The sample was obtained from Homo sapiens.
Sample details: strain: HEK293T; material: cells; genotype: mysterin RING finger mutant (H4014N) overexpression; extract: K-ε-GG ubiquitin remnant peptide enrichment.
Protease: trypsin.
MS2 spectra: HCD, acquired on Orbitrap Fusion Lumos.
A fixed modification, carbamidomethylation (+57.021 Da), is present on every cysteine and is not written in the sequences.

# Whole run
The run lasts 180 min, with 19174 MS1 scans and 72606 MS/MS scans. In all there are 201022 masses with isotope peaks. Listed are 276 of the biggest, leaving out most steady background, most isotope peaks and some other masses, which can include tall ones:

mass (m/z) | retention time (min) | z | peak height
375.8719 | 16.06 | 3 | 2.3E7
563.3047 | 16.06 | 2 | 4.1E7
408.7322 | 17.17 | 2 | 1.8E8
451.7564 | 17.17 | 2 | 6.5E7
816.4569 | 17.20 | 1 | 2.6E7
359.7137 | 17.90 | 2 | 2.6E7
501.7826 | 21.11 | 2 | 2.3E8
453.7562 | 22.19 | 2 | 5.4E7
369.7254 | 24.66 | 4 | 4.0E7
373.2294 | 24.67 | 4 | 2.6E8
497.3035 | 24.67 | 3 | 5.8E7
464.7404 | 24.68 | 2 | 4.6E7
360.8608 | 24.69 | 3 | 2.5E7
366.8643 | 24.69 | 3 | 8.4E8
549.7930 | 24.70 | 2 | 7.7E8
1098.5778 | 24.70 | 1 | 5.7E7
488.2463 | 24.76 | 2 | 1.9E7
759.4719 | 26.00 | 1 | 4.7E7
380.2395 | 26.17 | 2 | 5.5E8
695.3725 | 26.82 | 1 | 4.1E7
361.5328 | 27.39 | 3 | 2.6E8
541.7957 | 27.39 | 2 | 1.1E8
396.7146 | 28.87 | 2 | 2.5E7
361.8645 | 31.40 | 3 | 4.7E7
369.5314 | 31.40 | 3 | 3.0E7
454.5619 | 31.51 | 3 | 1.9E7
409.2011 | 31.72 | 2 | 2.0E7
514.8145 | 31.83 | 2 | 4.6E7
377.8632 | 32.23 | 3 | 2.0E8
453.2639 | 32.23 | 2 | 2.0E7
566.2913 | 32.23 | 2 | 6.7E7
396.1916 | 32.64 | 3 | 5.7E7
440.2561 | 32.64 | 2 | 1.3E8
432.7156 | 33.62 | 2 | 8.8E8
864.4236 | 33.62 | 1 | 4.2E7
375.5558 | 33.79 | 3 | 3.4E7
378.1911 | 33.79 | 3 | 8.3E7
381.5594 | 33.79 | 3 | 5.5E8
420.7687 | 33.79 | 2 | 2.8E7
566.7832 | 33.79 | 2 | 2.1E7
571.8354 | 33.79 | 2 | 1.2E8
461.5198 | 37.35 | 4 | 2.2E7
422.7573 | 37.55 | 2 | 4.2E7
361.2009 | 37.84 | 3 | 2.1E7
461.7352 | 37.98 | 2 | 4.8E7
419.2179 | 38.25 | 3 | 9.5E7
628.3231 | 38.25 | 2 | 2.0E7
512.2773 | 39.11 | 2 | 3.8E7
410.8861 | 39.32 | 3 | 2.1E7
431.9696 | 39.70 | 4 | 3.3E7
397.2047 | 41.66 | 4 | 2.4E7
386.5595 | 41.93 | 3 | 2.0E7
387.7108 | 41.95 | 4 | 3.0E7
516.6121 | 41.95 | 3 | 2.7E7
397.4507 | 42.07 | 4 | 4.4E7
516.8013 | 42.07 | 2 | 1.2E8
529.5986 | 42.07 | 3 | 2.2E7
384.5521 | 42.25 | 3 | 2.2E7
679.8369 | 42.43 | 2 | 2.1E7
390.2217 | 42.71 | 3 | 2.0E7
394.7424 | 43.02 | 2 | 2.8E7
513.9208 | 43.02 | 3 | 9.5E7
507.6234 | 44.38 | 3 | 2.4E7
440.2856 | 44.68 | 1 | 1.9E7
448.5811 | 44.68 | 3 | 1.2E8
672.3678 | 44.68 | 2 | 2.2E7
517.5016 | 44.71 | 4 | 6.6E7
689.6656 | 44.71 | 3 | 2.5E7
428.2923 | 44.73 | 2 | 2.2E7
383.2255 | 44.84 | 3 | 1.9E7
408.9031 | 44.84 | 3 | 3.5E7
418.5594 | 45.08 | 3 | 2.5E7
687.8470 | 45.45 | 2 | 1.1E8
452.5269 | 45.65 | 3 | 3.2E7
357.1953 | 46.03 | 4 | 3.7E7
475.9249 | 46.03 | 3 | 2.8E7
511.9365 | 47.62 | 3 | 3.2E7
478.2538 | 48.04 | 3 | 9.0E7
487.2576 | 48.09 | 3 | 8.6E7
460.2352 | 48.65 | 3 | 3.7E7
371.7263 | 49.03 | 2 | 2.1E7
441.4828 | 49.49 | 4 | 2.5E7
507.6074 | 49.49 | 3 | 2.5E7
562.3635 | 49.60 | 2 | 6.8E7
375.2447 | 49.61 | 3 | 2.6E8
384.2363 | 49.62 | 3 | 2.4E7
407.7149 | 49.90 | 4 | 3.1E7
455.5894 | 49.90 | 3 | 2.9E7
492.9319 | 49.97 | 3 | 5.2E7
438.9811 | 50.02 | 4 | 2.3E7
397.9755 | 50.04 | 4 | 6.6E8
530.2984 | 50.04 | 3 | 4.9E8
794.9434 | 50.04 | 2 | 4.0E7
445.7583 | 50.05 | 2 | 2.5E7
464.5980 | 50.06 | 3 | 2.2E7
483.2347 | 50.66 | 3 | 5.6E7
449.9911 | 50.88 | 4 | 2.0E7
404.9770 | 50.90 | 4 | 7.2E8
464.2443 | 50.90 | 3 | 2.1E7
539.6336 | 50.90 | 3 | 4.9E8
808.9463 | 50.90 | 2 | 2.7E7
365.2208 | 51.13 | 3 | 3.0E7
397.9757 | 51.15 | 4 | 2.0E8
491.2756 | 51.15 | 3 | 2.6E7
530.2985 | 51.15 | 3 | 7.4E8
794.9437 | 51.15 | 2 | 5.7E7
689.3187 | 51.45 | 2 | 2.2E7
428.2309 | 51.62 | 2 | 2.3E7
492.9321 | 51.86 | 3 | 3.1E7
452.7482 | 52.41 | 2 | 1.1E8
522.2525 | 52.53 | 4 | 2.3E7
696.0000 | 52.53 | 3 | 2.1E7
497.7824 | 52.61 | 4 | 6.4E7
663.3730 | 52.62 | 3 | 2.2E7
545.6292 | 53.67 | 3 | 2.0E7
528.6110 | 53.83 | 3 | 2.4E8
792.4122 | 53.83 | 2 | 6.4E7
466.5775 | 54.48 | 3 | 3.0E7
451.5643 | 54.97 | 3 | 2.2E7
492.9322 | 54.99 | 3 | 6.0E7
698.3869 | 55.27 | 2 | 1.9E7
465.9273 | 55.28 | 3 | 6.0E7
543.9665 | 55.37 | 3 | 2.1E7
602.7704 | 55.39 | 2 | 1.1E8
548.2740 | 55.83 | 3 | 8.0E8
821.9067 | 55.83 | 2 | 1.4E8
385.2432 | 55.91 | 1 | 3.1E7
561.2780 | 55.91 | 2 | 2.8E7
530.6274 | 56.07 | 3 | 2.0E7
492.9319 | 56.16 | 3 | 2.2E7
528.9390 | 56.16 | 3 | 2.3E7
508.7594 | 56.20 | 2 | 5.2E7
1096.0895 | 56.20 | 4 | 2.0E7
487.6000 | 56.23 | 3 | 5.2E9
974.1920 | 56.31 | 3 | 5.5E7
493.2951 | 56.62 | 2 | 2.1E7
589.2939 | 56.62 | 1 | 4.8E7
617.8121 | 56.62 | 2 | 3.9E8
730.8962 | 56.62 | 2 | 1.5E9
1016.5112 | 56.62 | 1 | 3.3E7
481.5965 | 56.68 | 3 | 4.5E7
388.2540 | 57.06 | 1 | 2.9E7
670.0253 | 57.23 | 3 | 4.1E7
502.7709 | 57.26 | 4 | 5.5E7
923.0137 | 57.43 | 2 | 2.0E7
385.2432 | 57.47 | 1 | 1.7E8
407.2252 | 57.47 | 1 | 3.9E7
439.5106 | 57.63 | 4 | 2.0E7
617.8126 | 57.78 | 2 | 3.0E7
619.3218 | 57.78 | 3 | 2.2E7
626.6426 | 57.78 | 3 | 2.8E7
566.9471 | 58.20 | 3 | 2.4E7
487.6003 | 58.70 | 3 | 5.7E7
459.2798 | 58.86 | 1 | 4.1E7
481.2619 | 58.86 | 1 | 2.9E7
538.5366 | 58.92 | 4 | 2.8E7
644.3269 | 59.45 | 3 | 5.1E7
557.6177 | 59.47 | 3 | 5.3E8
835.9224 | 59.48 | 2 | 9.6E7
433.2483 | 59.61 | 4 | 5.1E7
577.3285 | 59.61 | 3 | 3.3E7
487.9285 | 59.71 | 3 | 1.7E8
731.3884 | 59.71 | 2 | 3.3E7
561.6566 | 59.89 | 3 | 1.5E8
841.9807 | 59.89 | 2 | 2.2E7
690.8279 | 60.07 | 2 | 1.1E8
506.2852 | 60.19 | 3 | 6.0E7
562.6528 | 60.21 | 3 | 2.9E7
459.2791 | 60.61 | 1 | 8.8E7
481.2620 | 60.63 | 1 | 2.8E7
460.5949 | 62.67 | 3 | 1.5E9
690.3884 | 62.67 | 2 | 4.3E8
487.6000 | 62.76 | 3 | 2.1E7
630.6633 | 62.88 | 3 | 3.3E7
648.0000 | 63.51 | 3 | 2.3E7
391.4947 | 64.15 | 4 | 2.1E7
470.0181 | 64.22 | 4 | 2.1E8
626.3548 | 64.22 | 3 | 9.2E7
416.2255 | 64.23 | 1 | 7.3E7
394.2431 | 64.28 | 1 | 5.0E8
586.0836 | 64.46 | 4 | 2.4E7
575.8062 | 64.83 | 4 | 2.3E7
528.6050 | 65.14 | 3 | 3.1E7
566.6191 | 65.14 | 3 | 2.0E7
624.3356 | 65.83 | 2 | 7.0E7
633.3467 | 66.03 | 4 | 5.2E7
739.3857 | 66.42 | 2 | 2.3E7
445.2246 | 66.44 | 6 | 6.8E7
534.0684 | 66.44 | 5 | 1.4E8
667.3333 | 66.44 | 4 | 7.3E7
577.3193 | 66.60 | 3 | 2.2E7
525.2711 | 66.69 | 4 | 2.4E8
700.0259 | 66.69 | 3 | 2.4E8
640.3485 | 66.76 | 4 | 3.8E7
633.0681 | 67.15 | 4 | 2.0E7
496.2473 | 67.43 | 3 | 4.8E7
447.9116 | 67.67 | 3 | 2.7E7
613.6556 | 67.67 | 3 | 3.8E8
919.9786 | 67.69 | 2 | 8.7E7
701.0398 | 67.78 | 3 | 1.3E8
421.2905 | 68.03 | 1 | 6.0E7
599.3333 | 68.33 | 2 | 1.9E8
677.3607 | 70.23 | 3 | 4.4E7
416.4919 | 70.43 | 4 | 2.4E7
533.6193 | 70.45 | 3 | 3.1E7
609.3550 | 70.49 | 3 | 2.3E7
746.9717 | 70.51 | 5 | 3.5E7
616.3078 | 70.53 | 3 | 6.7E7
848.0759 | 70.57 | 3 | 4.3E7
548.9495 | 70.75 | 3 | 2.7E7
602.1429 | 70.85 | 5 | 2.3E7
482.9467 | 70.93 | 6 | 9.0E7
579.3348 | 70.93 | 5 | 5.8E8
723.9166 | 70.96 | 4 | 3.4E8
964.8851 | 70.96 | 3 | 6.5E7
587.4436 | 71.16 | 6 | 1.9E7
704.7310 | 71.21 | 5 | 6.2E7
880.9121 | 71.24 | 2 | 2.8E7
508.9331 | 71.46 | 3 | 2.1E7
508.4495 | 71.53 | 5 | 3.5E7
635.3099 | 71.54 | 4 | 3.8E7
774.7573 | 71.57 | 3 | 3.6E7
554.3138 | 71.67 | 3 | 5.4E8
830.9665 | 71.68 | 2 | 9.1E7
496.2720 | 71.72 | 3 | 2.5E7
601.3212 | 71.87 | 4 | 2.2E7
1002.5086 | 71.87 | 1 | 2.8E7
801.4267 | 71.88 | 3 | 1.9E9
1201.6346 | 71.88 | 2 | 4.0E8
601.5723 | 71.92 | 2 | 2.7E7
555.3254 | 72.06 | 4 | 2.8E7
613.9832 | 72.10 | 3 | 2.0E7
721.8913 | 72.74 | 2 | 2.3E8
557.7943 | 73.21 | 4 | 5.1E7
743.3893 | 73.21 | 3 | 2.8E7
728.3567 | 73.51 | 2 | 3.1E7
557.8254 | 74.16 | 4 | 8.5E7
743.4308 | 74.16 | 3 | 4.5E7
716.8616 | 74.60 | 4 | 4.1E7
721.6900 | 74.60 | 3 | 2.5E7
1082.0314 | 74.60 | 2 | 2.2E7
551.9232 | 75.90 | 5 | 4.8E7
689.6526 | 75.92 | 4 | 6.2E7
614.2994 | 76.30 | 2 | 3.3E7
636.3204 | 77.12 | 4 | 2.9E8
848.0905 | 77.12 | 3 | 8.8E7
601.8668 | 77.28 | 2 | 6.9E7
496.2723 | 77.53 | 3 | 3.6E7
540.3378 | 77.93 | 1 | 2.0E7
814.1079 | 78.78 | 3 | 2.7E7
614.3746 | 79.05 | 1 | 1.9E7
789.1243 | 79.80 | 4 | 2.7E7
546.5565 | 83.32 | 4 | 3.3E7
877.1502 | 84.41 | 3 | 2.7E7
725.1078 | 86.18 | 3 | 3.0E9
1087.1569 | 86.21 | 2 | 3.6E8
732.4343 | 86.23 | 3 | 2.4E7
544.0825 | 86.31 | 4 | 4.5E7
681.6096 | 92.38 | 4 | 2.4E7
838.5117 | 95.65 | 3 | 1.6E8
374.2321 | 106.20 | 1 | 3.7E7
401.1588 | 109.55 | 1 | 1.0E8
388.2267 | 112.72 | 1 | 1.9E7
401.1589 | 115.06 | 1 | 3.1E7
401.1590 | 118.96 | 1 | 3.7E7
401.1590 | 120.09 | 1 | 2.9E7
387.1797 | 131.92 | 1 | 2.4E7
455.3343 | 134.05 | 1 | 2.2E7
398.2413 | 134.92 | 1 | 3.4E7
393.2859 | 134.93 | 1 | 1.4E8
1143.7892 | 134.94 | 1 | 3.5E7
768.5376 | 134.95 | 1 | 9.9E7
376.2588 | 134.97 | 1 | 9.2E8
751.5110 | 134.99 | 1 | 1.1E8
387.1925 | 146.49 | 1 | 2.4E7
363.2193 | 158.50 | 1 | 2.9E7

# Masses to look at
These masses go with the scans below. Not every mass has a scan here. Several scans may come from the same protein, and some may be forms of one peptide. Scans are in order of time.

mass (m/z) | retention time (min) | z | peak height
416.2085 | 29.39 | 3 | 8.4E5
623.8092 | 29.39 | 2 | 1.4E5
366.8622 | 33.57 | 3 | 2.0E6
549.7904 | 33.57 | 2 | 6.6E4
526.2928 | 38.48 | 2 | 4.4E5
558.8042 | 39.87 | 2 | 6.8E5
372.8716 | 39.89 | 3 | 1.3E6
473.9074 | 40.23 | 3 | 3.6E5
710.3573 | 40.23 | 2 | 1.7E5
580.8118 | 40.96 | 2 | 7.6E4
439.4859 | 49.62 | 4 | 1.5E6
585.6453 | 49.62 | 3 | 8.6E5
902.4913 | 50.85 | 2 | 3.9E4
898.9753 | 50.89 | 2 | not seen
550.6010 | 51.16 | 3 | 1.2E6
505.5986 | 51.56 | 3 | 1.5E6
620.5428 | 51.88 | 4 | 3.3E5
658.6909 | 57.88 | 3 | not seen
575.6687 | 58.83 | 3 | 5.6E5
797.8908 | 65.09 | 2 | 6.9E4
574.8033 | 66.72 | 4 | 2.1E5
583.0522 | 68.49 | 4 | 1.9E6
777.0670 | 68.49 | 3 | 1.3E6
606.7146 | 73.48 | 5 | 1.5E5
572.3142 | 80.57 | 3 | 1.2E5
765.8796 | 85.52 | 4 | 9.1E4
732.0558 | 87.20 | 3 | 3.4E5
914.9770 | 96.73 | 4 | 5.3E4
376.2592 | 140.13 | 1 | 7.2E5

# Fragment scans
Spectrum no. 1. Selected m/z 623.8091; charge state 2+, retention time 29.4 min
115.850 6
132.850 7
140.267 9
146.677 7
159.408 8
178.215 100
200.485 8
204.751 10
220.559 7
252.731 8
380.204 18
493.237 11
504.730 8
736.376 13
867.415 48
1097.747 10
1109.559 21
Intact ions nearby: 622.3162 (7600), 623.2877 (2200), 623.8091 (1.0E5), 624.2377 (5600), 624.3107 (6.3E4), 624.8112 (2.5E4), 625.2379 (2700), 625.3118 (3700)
Explained peaks: 736.376 = y6 | 867.415 = y7 +M | 1109.559 = y8 +K[GG] | 380.204 = b2 +HK[GG] | 493.237 = b3-H2O
Potential peptides: {"HK[GG]MAQYAQR": "90%"}
From: Exosome complex exonuclease RRP44 (DIS3, Q9Y2L1)

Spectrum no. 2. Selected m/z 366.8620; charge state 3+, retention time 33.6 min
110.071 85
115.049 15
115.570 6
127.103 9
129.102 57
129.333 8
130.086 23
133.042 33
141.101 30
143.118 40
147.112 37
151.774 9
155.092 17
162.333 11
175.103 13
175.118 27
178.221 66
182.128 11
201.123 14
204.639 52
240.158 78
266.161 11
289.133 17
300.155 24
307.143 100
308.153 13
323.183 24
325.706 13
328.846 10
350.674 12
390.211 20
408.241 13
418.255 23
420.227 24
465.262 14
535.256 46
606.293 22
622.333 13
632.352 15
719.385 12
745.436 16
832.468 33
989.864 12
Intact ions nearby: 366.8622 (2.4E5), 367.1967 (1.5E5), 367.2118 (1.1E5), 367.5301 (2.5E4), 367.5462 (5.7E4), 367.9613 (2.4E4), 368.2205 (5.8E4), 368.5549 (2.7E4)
Explained peaks: 147.112 = y1 +K | 307.143 = y2 +C | 420.227 = y3 +I | 535.256 = y4 +D | 606.293 = y5 +A | 719.385 = y6 +L | 129.102 = y1-H2O | 130.086 = y1-NH3 | 289.133 = y2-H2O | 300.155 = internal LAD | 110.071 = Imm-H | 133.042 = Imm-C(cam)
Potential peptides: {"HK[GG]LADICK": "99%"}
From: Exosome complex exonuclease RRP44 (DIS3, Q9Y2L1)

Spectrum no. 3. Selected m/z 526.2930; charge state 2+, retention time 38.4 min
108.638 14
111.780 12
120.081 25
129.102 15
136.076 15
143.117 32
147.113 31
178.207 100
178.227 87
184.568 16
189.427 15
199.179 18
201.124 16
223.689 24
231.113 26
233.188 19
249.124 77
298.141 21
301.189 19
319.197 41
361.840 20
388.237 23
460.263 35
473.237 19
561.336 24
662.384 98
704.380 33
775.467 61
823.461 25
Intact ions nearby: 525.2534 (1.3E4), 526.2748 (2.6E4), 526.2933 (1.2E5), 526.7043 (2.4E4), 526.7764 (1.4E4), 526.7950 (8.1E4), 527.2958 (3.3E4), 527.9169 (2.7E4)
Explained peaks: 147.113 = y1 +K | 319.197 = y3 +TA | 561.336 = y4 +K[GG] | 662.384 = y5 +T | 775.467 = y6 +L | 388.237 = y6²⁺ | 129.102 = y1-H2O | 201.124 = y2-NH3 | 301.189 = y3-H2O | 473.237 = b4-H2O | 249.124 = a2 | 120.081 = Imm-F
Potential peptides: {"EFLTK[GG]TAK": "99%"}
From: Serine/threonine-protein phosphatase 4 regulatory subunit 3A (PPP4R3A, Q6IN85) (or a close relative)

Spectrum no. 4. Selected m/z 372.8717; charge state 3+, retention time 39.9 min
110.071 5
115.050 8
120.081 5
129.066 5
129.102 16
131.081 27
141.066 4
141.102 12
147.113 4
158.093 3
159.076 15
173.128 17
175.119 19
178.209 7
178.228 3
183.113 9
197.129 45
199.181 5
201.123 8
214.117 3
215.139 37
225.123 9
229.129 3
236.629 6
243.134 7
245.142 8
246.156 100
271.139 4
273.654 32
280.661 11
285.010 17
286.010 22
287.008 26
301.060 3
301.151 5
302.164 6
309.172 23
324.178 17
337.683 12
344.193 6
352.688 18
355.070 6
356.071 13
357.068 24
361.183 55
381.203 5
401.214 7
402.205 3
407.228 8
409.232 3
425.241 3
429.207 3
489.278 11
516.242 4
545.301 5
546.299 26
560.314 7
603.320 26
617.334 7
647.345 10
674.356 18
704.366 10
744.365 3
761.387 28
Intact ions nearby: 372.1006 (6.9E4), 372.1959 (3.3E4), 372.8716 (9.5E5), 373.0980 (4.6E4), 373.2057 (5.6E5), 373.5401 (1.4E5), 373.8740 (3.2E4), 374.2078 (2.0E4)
Explained peaks: 175.119 = y1 +R | 246.156 = y2 +A | 361.183 = y3 +D | 603.320 = y4 +K[GG] | 302.164 = y4²⁺ | 674.356 = y5 +A | 337.683 = y5²⁺ | 761.387 = y6 +S | 243.134 = b2 +EL | 158.093 = y1-NH3 | 229.129 = y2-NH3 | 744.365 = y6-NH3 | 225.123 = b2-H2O | 425.241 = b4-H2O | 215.139 = a2 | 401.214 = internal SAK[GG] | 429.207 = internal AK[GG]D | 516.242 = internal SAK[GG]D
Potential peptides: {"ELLSAK[GG]DAR": "99%"}
From: E3 ubiquitin-protein ligase UBR5 (UBR5, O95071)

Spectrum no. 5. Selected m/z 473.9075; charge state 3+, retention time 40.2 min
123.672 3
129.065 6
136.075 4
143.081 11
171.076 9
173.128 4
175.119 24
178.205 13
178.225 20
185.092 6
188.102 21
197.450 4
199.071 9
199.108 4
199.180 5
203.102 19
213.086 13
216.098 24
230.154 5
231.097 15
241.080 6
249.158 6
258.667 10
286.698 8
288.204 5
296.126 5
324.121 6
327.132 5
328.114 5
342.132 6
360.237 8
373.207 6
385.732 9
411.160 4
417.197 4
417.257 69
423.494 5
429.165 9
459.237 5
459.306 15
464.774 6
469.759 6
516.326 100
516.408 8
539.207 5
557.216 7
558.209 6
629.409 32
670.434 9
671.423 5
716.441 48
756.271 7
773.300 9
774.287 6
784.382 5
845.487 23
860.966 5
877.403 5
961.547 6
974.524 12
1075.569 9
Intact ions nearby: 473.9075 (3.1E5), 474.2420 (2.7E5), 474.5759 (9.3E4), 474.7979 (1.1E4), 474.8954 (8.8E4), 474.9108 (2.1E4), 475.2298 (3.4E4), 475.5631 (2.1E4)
Explained peaks: 175.119 = y1 +R | 417.257 = y2 +K[GG] | 516.326 = y3 +V | 258.667 = y3²⁺ | 629.409 = y4 +L | 716.441 = y5 +S | 845.487 = y6 +E | 974.524 = y7 +E | 1075.569 = y8 +T | 216.098 = b2 +NT | 199.071 = b2-NH3 | 327.132 = b3-H2O | 328.114 = b3-NH3 | 429.165 = b4-NH3 | 557.216 = b5-H2O | 558.209 = b5-NH3 | 773.300 = b7-H2O | 188.102 = a2 | 203.102 = internal TE-CO | 213.086 = internal TE-H2O | 231.097 = internal TE
Potential peptides: {"NTETEESLVK[GG]R": "99%"}
From: Guanylate kinase (GUK1, Q16774)

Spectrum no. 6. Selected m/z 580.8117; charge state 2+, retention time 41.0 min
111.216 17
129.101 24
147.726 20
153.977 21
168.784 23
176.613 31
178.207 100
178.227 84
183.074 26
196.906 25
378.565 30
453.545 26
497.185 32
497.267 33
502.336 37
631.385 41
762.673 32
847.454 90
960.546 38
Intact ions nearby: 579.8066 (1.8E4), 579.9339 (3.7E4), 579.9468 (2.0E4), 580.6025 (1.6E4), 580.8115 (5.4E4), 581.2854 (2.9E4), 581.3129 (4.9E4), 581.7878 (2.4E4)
Explained peaks: 502.336 = y3 +IK[GG]K | 631.385 = y4 +E | 847.454 = y6 +SE | 960.546 = y7 +L | 129.101 = y1-H2O | 183.074 = b2-H2O
Potential peptides: {"EALSEEIK[GG]K": "95%", "EALSEEIKK[GG]": "5%"}
The site of the modification is ambiguous.
From: Guanylate kinase (GUK1, Q16774)

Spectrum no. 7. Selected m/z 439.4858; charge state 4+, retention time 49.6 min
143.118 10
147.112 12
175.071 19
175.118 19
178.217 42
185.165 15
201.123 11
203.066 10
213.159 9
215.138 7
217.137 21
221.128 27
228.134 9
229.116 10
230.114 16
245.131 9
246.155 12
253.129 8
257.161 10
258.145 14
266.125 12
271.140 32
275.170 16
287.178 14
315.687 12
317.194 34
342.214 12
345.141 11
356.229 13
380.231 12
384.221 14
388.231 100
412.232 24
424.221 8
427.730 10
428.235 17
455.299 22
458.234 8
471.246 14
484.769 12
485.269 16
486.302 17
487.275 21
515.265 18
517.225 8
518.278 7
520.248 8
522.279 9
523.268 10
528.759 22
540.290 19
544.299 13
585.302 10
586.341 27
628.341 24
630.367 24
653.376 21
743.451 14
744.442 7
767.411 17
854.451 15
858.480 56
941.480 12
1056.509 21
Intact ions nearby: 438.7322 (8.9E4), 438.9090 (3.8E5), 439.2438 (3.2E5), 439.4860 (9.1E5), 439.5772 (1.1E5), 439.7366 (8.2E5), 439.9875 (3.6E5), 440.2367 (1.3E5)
Explained peaks: 147.112 = y1 +K | 275.170 = y2 +Q | 412.232 = y3 +H | 540.290 = y4 +Q | 653.376 = y5 +L | 767.411 = y6 +N | 854.451 = y7 +S | 427.730 = y7²⁺ | 941.480 = y8 +S | 471.246 = y8²⁺ | 1056.509 = y9 +D | 528.759 = y9²⁺ | 585.302 = y10²⁺ +L | 342.214 = b2 +VK[GG] | 455.299 = b3 +I | 586.341 = b4 +M | 257.161 = y2-H2O | 258.145 = y2-NH3 | 522.279 = y4-H2O | 523.268 = y4-NH3 | 520.248 = y9-NH3²⁺ | 487.275 = internal K[GG]IM
Potential peptides: {"VK[GG]IMLDSSNLQHQK": "99%"}
From: Exosome complex exonuclease RRP44 (DIS3, Q9Y2L1)

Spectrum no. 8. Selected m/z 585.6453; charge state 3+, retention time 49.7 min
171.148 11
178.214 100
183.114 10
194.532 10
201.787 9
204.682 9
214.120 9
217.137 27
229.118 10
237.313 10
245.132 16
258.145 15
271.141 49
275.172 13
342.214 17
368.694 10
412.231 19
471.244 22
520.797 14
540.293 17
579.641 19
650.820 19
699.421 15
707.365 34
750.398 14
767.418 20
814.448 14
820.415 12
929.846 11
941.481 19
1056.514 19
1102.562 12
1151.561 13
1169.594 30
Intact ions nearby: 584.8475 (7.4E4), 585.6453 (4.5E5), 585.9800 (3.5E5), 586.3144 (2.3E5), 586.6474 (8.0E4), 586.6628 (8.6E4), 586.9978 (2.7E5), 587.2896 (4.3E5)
The same neutral mass as scan 7, at another charge and at about the same time. Recurring here: scan 7's b2, y2, y3, y4, y6, y8, y8²⁺ and y9.
Explained peaks: 275.172 = y2 +QK | 412.231 = y3 +H | 540.293 = y4 +Q | 767.418 = y6 +NL | 941.481 = y8 +SS | 471.244 = y8²⁺ | 1056.514 = y9 +D | 1169.594 = y10 +L | 650.820 = y11²⁺ +M | 707.365 = y12²⁺ +I | 342.214 = b2 +VK[GG] | 699.421 = b5 +IML | 814.448 = b6 +D | 1102.562 = b9 +SSN | 258.145 = y2-NH3 | 750.398 = y6-NH3 | 579.641 = parent-H2O³⁺ | 217.137 = internal IM-CO | 229.118 = internal LD | 245.132 = internal IM
Potential peptides: {"VK[GG]IMLDSSNLQHQK": "99%"}
From: Exosome complex exonuclease RRP44 (DIS3, Q9Y2L1)

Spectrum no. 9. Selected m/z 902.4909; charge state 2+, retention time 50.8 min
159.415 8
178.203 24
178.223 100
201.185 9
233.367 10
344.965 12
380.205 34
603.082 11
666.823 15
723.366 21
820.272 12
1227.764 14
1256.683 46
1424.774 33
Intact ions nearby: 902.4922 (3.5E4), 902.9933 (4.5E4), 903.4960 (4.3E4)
Explained peaks: 1256.683 = y11 | 1424.774 = y13 +PA | 380.205 = b2 +K[GG]H | 666.823 = b11²⁺ | 723.366 = b12²⁺ +I
Potential peptides: {"K[GG]HPAPPPSNYEILVK": "90%"}
From: Exosome complex exonuclease RRP44 (DIS3, Q9Y2L1)

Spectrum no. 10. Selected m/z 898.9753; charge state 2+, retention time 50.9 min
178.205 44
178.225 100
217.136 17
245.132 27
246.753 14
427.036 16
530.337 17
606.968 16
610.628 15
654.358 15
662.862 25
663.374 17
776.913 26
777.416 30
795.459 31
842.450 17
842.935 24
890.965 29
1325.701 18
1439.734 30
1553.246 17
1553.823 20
Explained peaks: 530.337 = y3 +K[GG]IR | 795.459 = y5 +HQ | 662.862 = y10²⁺ | 1439.734 = y11 +D | 776.913 = y12²⁺ +L | 245.132 = b2 +IM | 217.136 = a2 | 777.416 = y12²⁺ iso1
Potential peptides: {"IMLDSSNLQHQK[GG]IR": "90%"}
From: Exosome complex exonuclease RRP44 (DIS3, Q9Y2L1)

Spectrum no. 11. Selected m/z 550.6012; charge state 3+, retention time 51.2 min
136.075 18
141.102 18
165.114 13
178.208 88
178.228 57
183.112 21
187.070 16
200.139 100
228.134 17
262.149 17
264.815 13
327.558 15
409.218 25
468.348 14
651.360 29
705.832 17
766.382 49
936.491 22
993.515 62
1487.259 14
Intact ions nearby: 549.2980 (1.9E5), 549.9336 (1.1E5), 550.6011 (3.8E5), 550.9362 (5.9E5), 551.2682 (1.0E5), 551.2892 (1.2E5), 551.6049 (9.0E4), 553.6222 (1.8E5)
Explained peaks: 262.149 = y2 +SR | 409.218 = y3 +F | 651.360 = y4 +K[GG] | 766.382 = y5 +D | 936.491 = y7 +GI | 993.515 = y8 +G | 228.134 = b2 +NI | 200.139 = a2 | 187.070 = internal GE
Potential peptides: {"NIGENEGGIDK[GG]FSR": "99%"}
From: 1,4-alpha-glucan-branching enzyme (GBE1, Q04446)

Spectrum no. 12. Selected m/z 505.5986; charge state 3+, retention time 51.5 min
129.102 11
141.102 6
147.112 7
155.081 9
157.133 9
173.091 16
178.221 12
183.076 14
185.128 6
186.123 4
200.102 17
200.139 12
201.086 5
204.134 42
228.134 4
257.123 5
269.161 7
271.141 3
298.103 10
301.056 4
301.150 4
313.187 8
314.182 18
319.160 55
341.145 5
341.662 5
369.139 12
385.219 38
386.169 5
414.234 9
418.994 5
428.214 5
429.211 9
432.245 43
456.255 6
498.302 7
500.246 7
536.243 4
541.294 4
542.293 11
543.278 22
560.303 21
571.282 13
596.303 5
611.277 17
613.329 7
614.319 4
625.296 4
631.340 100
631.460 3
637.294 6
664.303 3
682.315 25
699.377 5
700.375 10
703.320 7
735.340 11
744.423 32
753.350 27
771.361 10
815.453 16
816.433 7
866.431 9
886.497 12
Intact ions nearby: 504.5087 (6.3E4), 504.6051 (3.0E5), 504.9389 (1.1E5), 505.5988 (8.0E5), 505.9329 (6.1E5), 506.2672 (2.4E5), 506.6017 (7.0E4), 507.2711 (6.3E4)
Explained peaks: no ion series assigned
Potential peptides: unidentified

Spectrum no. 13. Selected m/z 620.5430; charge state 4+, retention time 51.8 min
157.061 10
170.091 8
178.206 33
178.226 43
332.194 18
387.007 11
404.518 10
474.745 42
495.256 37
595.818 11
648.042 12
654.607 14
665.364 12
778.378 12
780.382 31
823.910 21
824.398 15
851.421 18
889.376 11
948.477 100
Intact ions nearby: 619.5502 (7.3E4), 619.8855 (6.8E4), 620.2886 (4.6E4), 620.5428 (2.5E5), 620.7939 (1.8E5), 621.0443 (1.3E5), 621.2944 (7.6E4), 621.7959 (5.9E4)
Explained peaks: 332.194 = y3 +GQK | 495.256 = y4 +Y | 665.364 = y6 +AV | 780.382 = y7 +D | 851.421 = y8 +A | 948.477 = y9 +P | 474.745 = y9²⁺ | 595.818 = y10²⁺ +K[GG]
Potential peptides: {"NSSYVHGGLDSN[Deamidated]GK[GG]PADAVYGQK": "65%", "N[Deamidated]SSYVHGGLDSNGK[GG]PADAVYGQK": "25%"}
From: Ras GTPase-activating protein-binding protein 1 (G3BP1, Q13283)

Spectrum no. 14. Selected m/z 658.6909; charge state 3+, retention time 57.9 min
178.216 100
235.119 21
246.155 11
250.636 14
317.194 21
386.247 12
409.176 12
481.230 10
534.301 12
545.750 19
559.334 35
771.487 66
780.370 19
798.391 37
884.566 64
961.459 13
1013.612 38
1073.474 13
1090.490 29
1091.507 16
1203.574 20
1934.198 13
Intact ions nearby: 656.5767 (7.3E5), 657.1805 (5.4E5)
Explained peaks: 246.155 = y2 +AR | 317.194 = y3 +A | 559.334 = y4 +K[GG] | 771.487 = y6 +LV | 386.247 = y6²⁺ | 884.566 = y7 +I | 1013.612 = y8 +E | 235.119 = b2 +HP | 250.636 = b5²⁺ +APP | 798.391 = b8 +PSN | 961.459 = b9 +Y | 481.230 = b9²⁺ | 1090.490 = b10 +E | 545.750 = b10²⁺ | 1203.574 = b11 +I | 780.370 = b8-H2O | 1073.474 = b10-NH3
Potential peptides: {"HPAPPPSNYEILVK[GG]AAR": "99%"}
From: Exosome complex exonuclease RRP44 (DIS3, Q9Y2L1)

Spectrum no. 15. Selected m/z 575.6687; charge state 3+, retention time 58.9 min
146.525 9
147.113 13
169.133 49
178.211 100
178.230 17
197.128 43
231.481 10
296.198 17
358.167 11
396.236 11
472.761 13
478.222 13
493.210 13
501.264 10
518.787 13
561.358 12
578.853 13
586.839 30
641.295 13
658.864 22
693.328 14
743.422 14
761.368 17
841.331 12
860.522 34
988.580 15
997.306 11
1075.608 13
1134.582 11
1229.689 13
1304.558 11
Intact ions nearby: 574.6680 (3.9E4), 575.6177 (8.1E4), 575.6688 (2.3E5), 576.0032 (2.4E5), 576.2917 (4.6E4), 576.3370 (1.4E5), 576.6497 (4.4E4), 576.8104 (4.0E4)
Explained peaks: 147.113 = y1 +K | 561.358 = y5 | 860.522 = y7 +GK[GG] | 988.580 = y9 +GA | 1075.608 = y10 +S | 586.839 = y11²⁺ +P | 1229.689 = y12 +G | 658.864 = y13²⁺ +S | 197.128 = b2 +PV | 296.198 = b3 +V | 169.133 = a2
Potential peptides: {"PVVLSGPSGAGK[GG]STLLK": "99%"}
From: Guanylate kinase (GUK1, Q16774)

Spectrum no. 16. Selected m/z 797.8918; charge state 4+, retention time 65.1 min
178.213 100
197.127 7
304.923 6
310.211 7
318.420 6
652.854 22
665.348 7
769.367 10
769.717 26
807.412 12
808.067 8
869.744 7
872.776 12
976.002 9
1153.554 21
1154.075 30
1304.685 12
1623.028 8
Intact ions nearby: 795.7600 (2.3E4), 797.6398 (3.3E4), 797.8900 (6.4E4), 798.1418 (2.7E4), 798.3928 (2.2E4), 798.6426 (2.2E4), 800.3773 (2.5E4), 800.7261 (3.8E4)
Explained peaks: 1304.685 = y13 | 652.854 = y13²⁺ | 976.002 = y18²⁺ | 1153.554 = y21²⁺ +PEE | 769.367 = y21³⁺ | 310.211 = internal PVL | 665.348 = internal PVLPEE
Potential peptides: {"EGEEQPVLPEETESSK[GG]PGPSAHDLAAQLK isolated at M+1": "60%"}
From: E3 ubiquitin-protein ligase UBR5 (UBR5, O95071), if the peptide is right

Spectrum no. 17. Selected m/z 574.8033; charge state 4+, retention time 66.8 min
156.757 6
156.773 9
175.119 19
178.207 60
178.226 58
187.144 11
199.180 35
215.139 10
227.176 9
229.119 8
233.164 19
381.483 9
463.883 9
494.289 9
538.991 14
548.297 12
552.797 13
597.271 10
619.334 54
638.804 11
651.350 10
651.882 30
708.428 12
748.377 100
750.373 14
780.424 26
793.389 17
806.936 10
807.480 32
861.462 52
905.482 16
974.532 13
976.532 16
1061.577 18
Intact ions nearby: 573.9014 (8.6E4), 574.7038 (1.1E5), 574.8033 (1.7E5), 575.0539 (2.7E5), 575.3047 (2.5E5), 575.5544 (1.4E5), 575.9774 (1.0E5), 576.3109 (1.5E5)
Explained peaks: 175.119 = y1 +R | 548.297 = y3 +K[GG]M | 619.334 = y4 +A | 748.377 = y5 +E | 861.462 = y6 +I | 1061.577 = y8 +SL | 227.176 = b2 +IL | 905.482 = b8 | 552.797 = b10²⁺ +AQ | 199.180 = a2
Potential peptides: {"ILEAHQNVAQMSLIEAK[GG]MR": "99%"}
From: Fermitin family homolog 2 (FERMT2, Q96AC1)

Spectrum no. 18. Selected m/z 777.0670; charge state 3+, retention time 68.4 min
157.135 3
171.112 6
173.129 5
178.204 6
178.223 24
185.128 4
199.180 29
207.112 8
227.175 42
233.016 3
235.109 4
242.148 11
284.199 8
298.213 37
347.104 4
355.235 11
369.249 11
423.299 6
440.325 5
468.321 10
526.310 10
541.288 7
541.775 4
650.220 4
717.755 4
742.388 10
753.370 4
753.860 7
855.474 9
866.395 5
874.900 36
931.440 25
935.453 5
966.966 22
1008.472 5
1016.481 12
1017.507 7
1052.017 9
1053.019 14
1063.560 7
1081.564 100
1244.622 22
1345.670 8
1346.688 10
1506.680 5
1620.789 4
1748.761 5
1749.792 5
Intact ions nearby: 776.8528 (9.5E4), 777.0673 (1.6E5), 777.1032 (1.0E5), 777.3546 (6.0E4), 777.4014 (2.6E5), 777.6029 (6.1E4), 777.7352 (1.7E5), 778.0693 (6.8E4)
Explained peaks: 526.310 = y3 +K[GG]HK | 742.388 = y5 +TD | 855.474 = y6 +L | 1081.564 = y8 +PE | 541.288 = y8²⁺ | 1244.622 = y9 +Y | 753.370 = y11²⁺ +CT | 1748.761 = y14 +GAD | 874.900 = y14²⁺ | 931.440 = y15²⁺ +I | 966.966 = y16²⁺ +A | 1016.481 = y17²⁺ +V | 1052.017 = y18²⁺ +A | 227.175 = b2 +LL | 298.213 = b3 +A | 468.321 = b5 +VA | 1345.670 = b13 | 1063.560 = y8-H2O | 866.395 = y14-NH3²⁺ | 199.180 = a2 | 440.325 = a5 | 157.135 = internal LA-CO | 171.112 = internal AV | 185.128 = internal LA | 242.148 = internal AVA | 284.199 = internal LAV | 347.104 = internal ADC | 355.235 = internal LAVA
Potential peptides: {"LLAVAIGADCTYPELTDK[GG]HK": "95%"}
From: Exosome complex exonuclease RRP44 (DIS3, Q9Y2L1)

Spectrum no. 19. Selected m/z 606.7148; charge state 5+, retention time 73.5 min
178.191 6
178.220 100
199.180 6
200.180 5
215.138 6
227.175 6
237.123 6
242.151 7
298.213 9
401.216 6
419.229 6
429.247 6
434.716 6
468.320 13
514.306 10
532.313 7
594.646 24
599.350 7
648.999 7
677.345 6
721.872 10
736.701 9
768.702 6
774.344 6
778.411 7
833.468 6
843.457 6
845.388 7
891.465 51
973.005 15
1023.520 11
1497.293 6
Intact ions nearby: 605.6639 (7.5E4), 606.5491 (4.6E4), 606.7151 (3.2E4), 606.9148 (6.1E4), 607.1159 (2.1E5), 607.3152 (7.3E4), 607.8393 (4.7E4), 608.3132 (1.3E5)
Explained peaks: 721.872 = y11²⁺ | 778.411 = y12²⁺ +L | 891.465 = y14²⁺ +PE | 594.646 = y14³⁺ | 973.005 = y15²⁺ +Y | 648.999 = y15³⁺ | 227.175 = b2 +LL | 298.213 = b3 +A | 468.320 = b5 +VA | 1023.520 = b18²⁺ | 199.180 = a2 | 215.138 = internal LT | 242.151 = internal AVA
Potential peptides: {"LLAVAIGADCTYPELTDK[GG]HKLADICK": "45%", "LLAVAIGADCTYPELTDKHK[GG]LADICK": "40%", "LLAVAIGADCTYPELTDKHKLADICK[GG]": "5%"}
The site of the modification is ambiguous.
From: Exosome complex exonuclease RRP44 (DIS3, Q9Y2L1)

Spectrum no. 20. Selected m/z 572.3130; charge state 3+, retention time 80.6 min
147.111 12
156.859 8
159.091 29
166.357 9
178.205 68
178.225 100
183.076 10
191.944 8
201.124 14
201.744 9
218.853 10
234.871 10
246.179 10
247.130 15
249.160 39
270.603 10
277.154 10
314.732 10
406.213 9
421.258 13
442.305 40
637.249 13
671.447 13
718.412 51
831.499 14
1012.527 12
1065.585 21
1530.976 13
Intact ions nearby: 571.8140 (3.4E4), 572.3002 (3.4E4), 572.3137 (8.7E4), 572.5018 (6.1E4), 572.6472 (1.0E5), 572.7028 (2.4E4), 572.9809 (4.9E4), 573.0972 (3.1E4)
Explained peaks: 147.111 = y1 +K | 246.179 = y2 +V | 442.305 = y4 +PV | 718.412 = y6 +FE | 831.499 = y7 +L | 1065.585 = y9 +SF | 277.154 = b2 +YI | 249.160 = a2
Potential peptides: {"YIMK[GG]SFLFEPVVK": "99%"}
From: Serine/threonine-protein phosphatase 4 regulatory subunit 3A (PPP4R3A, Q6IN85)

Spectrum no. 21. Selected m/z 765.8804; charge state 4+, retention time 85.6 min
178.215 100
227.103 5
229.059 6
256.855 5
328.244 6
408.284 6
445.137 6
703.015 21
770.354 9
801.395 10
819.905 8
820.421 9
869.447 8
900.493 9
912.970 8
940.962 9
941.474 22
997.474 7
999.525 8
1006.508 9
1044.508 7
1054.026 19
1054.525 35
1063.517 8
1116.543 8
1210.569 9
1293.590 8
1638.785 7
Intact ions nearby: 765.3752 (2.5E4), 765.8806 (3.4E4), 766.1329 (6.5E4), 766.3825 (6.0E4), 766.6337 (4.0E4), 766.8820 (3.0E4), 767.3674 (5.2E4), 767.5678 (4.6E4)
Explained peaks: 801.395 = y6 | 1063.517 = y8 +YV | 940.962 = y15²⁺ | 1054.026 = y17²⁺ +PE | 703.015 = y17³⁺ | 770.354 = b6 | 1054.525 = y17²⁺ iso1
Potential peptides: {"FM[Oxidation]QTFVLAPEGSVANK[GG]FYVHNDIFR": "60%"}
From: Ras GTPase-activating protein-binding protein 1 (G3BP1, Q13283), if the peptide is right

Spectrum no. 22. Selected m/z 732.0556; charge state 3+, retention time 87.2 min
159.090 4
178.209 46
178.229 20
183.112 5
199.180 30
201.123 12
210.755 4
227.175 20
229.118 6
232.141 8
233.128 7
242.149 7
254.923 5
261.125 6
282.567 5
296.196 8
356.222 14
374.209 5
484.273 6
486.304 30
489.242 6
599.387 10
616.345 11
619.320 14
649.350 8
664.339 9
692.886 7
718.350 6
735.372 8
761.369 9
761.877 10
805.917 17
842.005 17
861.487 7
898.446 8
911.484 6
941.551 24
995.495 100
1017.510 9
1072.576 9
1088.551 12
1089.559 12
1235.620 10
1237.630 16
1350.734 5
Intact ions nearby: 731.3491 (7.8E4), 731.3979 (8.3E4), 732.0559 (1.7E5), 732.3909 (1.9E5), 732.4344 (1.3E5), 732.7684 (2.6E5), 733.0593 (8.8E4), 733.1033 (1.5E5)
Explained peaks: 664.339 = y5 | 735.372 = y6 +A | 898.446 = y7 +Y | 995.495 = y8 +P | 1237.630 = y9 +K[GG] | 619.320 = y9²⁺ | 1350.734 = y10 +L | 805.917 = y12²⁺ +PY | 227.175 = b2 +LL | 356.222 = b3 +E | 718.350 = y6-NH3 | 489.242 = y8-H2O²⁺ | 199.180 = a2 | 201.123 = internal ID-CO | 229.118 = internal ID | 233.128 = internal PY-CO | 261.125 = internal PY | 374.209 = internal PYL | 616.345 = internal PYLK[GG]
Potential peptides: {"LLEIDPYLK[GG]PYAVDFQR": "99%"}
From: 1,4-alpha-glucan-branching enzyme (GBE1, Q04446)

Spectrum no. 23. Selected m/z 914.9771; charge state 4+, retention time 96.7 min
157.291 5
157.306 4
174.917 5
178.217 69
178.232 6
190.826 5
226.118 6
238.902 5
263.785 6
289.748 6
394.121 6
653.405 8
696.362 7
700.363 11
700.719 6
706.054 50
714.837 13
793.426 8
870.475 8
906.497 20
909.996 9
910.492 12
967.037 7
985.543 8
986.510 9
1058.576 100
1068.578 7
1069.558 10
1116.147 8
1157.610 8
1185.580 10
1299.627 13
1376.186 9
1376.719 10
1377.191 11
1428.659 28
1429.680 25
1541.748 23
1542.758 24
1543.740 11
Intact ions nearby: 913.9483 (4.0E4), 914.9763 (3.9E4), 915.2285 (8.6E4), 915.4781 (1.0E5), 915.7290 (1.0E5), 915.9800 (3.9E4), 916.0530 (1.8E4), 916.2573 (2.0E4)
Explained peaks: 909.996 = y14²⁺ | 1058.576 = y17²⁺ +PSL | 706.054 = y17³⁺ | 1376.186 = y22²⁺ | 793.426 = b7 | 906.497 = b8 +I | 1069.558 = b9 +Y | 1299.627 = b11 +DD | 1428.659 = b12 +E | 714.837 = b12²⁺ | 1541.748 = b13 +I | 226.118 = b2-H2O | 910.492 = parent-H2O⁴⁺ | 394.121 = internal YDD | 1542.758 = b13 iso1
Potential peptides: {"DKPNPQLIYDDEIPSLKIEDTVFHVFDK[GG]VK": "35%", "DKPNPQLIYDDEIPSLK[GG]IEDTVFHVFDKVK": "20%"}
The site of the modification is ambiguous.
From: Exosome complex exonuclease RRP44 (DIS3, Q9Y2L1), if the peptide is right

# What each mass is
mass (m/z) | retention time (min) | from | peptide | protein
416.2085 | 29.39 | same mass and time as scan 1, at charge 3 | HK[GG]MAQYAQR | DIS3
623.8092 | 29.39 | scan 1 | HK[GG]MAQYAQR | DIS3
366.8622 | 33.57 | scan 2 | HK[GG]LADICK | DIS3
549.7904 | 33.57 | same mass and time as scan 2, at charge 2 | HK[GG]LADICK | DIS3
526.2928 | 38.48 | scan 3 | EFLTK[GG]TAK | PPP4R3A (or a close relative)
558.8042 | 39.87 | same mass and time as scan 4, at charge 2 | ELLSAK[GG]DAR | UBR5
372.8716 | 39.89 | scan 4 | ELLSAK[GG]DAR | UBR5
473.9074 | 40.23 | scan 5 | NTETEESLVK[GG]R | GUK1
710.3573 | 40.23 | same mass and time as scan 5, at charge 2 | NTETEESLVK[GG]R | GUK1
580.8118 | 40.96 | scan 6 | EALSEEIK[GG]K (site uncertain) | GUK1
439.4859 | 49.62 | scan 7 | VK[GG]IMLDSSNLQHQK | DIS3
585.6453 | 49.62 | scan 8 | VK[GG]IMLDSSNLQHQK | DIS3
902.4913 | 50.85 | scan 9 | K[GG]HPAPPPSNYEILVK | DIS3
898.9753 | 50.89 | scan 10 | IMLDSSNLQHQK[GG]IR | DIS3
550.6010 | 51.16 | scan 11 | NIGENEGGIDK[GG]FSR | GBE1
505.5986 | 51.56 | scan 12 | no label | -
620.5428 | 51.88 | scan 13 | NSSYVHGGLDSN[Deamidated]GK[GG]PADAVYGQK (uncertain) | G3BP1
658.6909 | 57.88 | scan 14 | HPAPPPSNYEILVK[GG]AAR | DIS3
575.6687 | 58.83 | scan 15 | PVVLSGPSGAGK[GG]STLLK | GUK1
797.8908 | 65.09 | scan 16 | EGEEQPVLPEETESSK[GG]PGPSAHDLAAQLK isolated at M+1 (uncertain) | UBR5, if the peptide is right
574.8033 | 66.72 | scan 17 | ILEAHQNVAQMSLIEAK[GG]MR | FERMT2
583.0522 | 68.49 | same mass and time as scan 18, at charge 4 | LLAVAIGADCTYPELTDK[GG]HK | DIS3
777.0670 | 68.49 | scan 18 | LLAVAIGADCTYPELTDK[GG]HK | DIS3
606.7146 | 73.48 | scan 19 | LLAVAIGADCTYPELTDK[GG]HKLADICK (site uncertain) | DIS3
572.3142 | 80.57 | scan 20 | YIMK[GG]SFLFEPVVK | PPP4R3A
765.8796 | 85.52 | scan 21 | FM[Oxidation]QTFVLAPEGSVANK[GG]FYVHNDIFR (uncertain) | G3BP1, if the peptide is right
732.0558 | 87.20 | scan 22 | LLEIDPYLK[GG]PYAVDFQR | GBE1
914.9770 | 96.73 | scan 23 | DKPNPQLIYDDEIPSLKIEDTVFHVFDK[GG]VK (only a guess) | DIS3, if the peptide is right
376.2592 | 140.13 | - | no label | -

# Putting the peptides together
- Scans 1, 2, 7, 8, 9, 10, 14, 18 and 19: 8 peptides of Exosome complex exonuclease RRP44 (DIS3, Q9Y2L1). These scans cover residues 690-707, 790-815, 821-829 and 909-924 of its 958 residues. Scan 23 may belong here too.
- Scans 3 and 20: 2 peptides of Serine/threonine-protein phosphatase 4 regulatory subunit 3A (PPP4R3A, Q6IN85). These scans cover residues 238-245 and 573-585 of its 833 residues. 1 of the peptides could also come from a close relative.
- Scans 5, 6 and 15: 3 peptides of Guanylate kinase (GUK1, Q16774). These scans cover residues 6-22, 138-148 and 183-191 of its 197 residues.
- Scans 11 and 22: 2 peptides of 1,4-alpha-glucan-branching enzyme (GBE1, Q04446). These scans cover residues 31-47 and 58-71 of its 702 residues.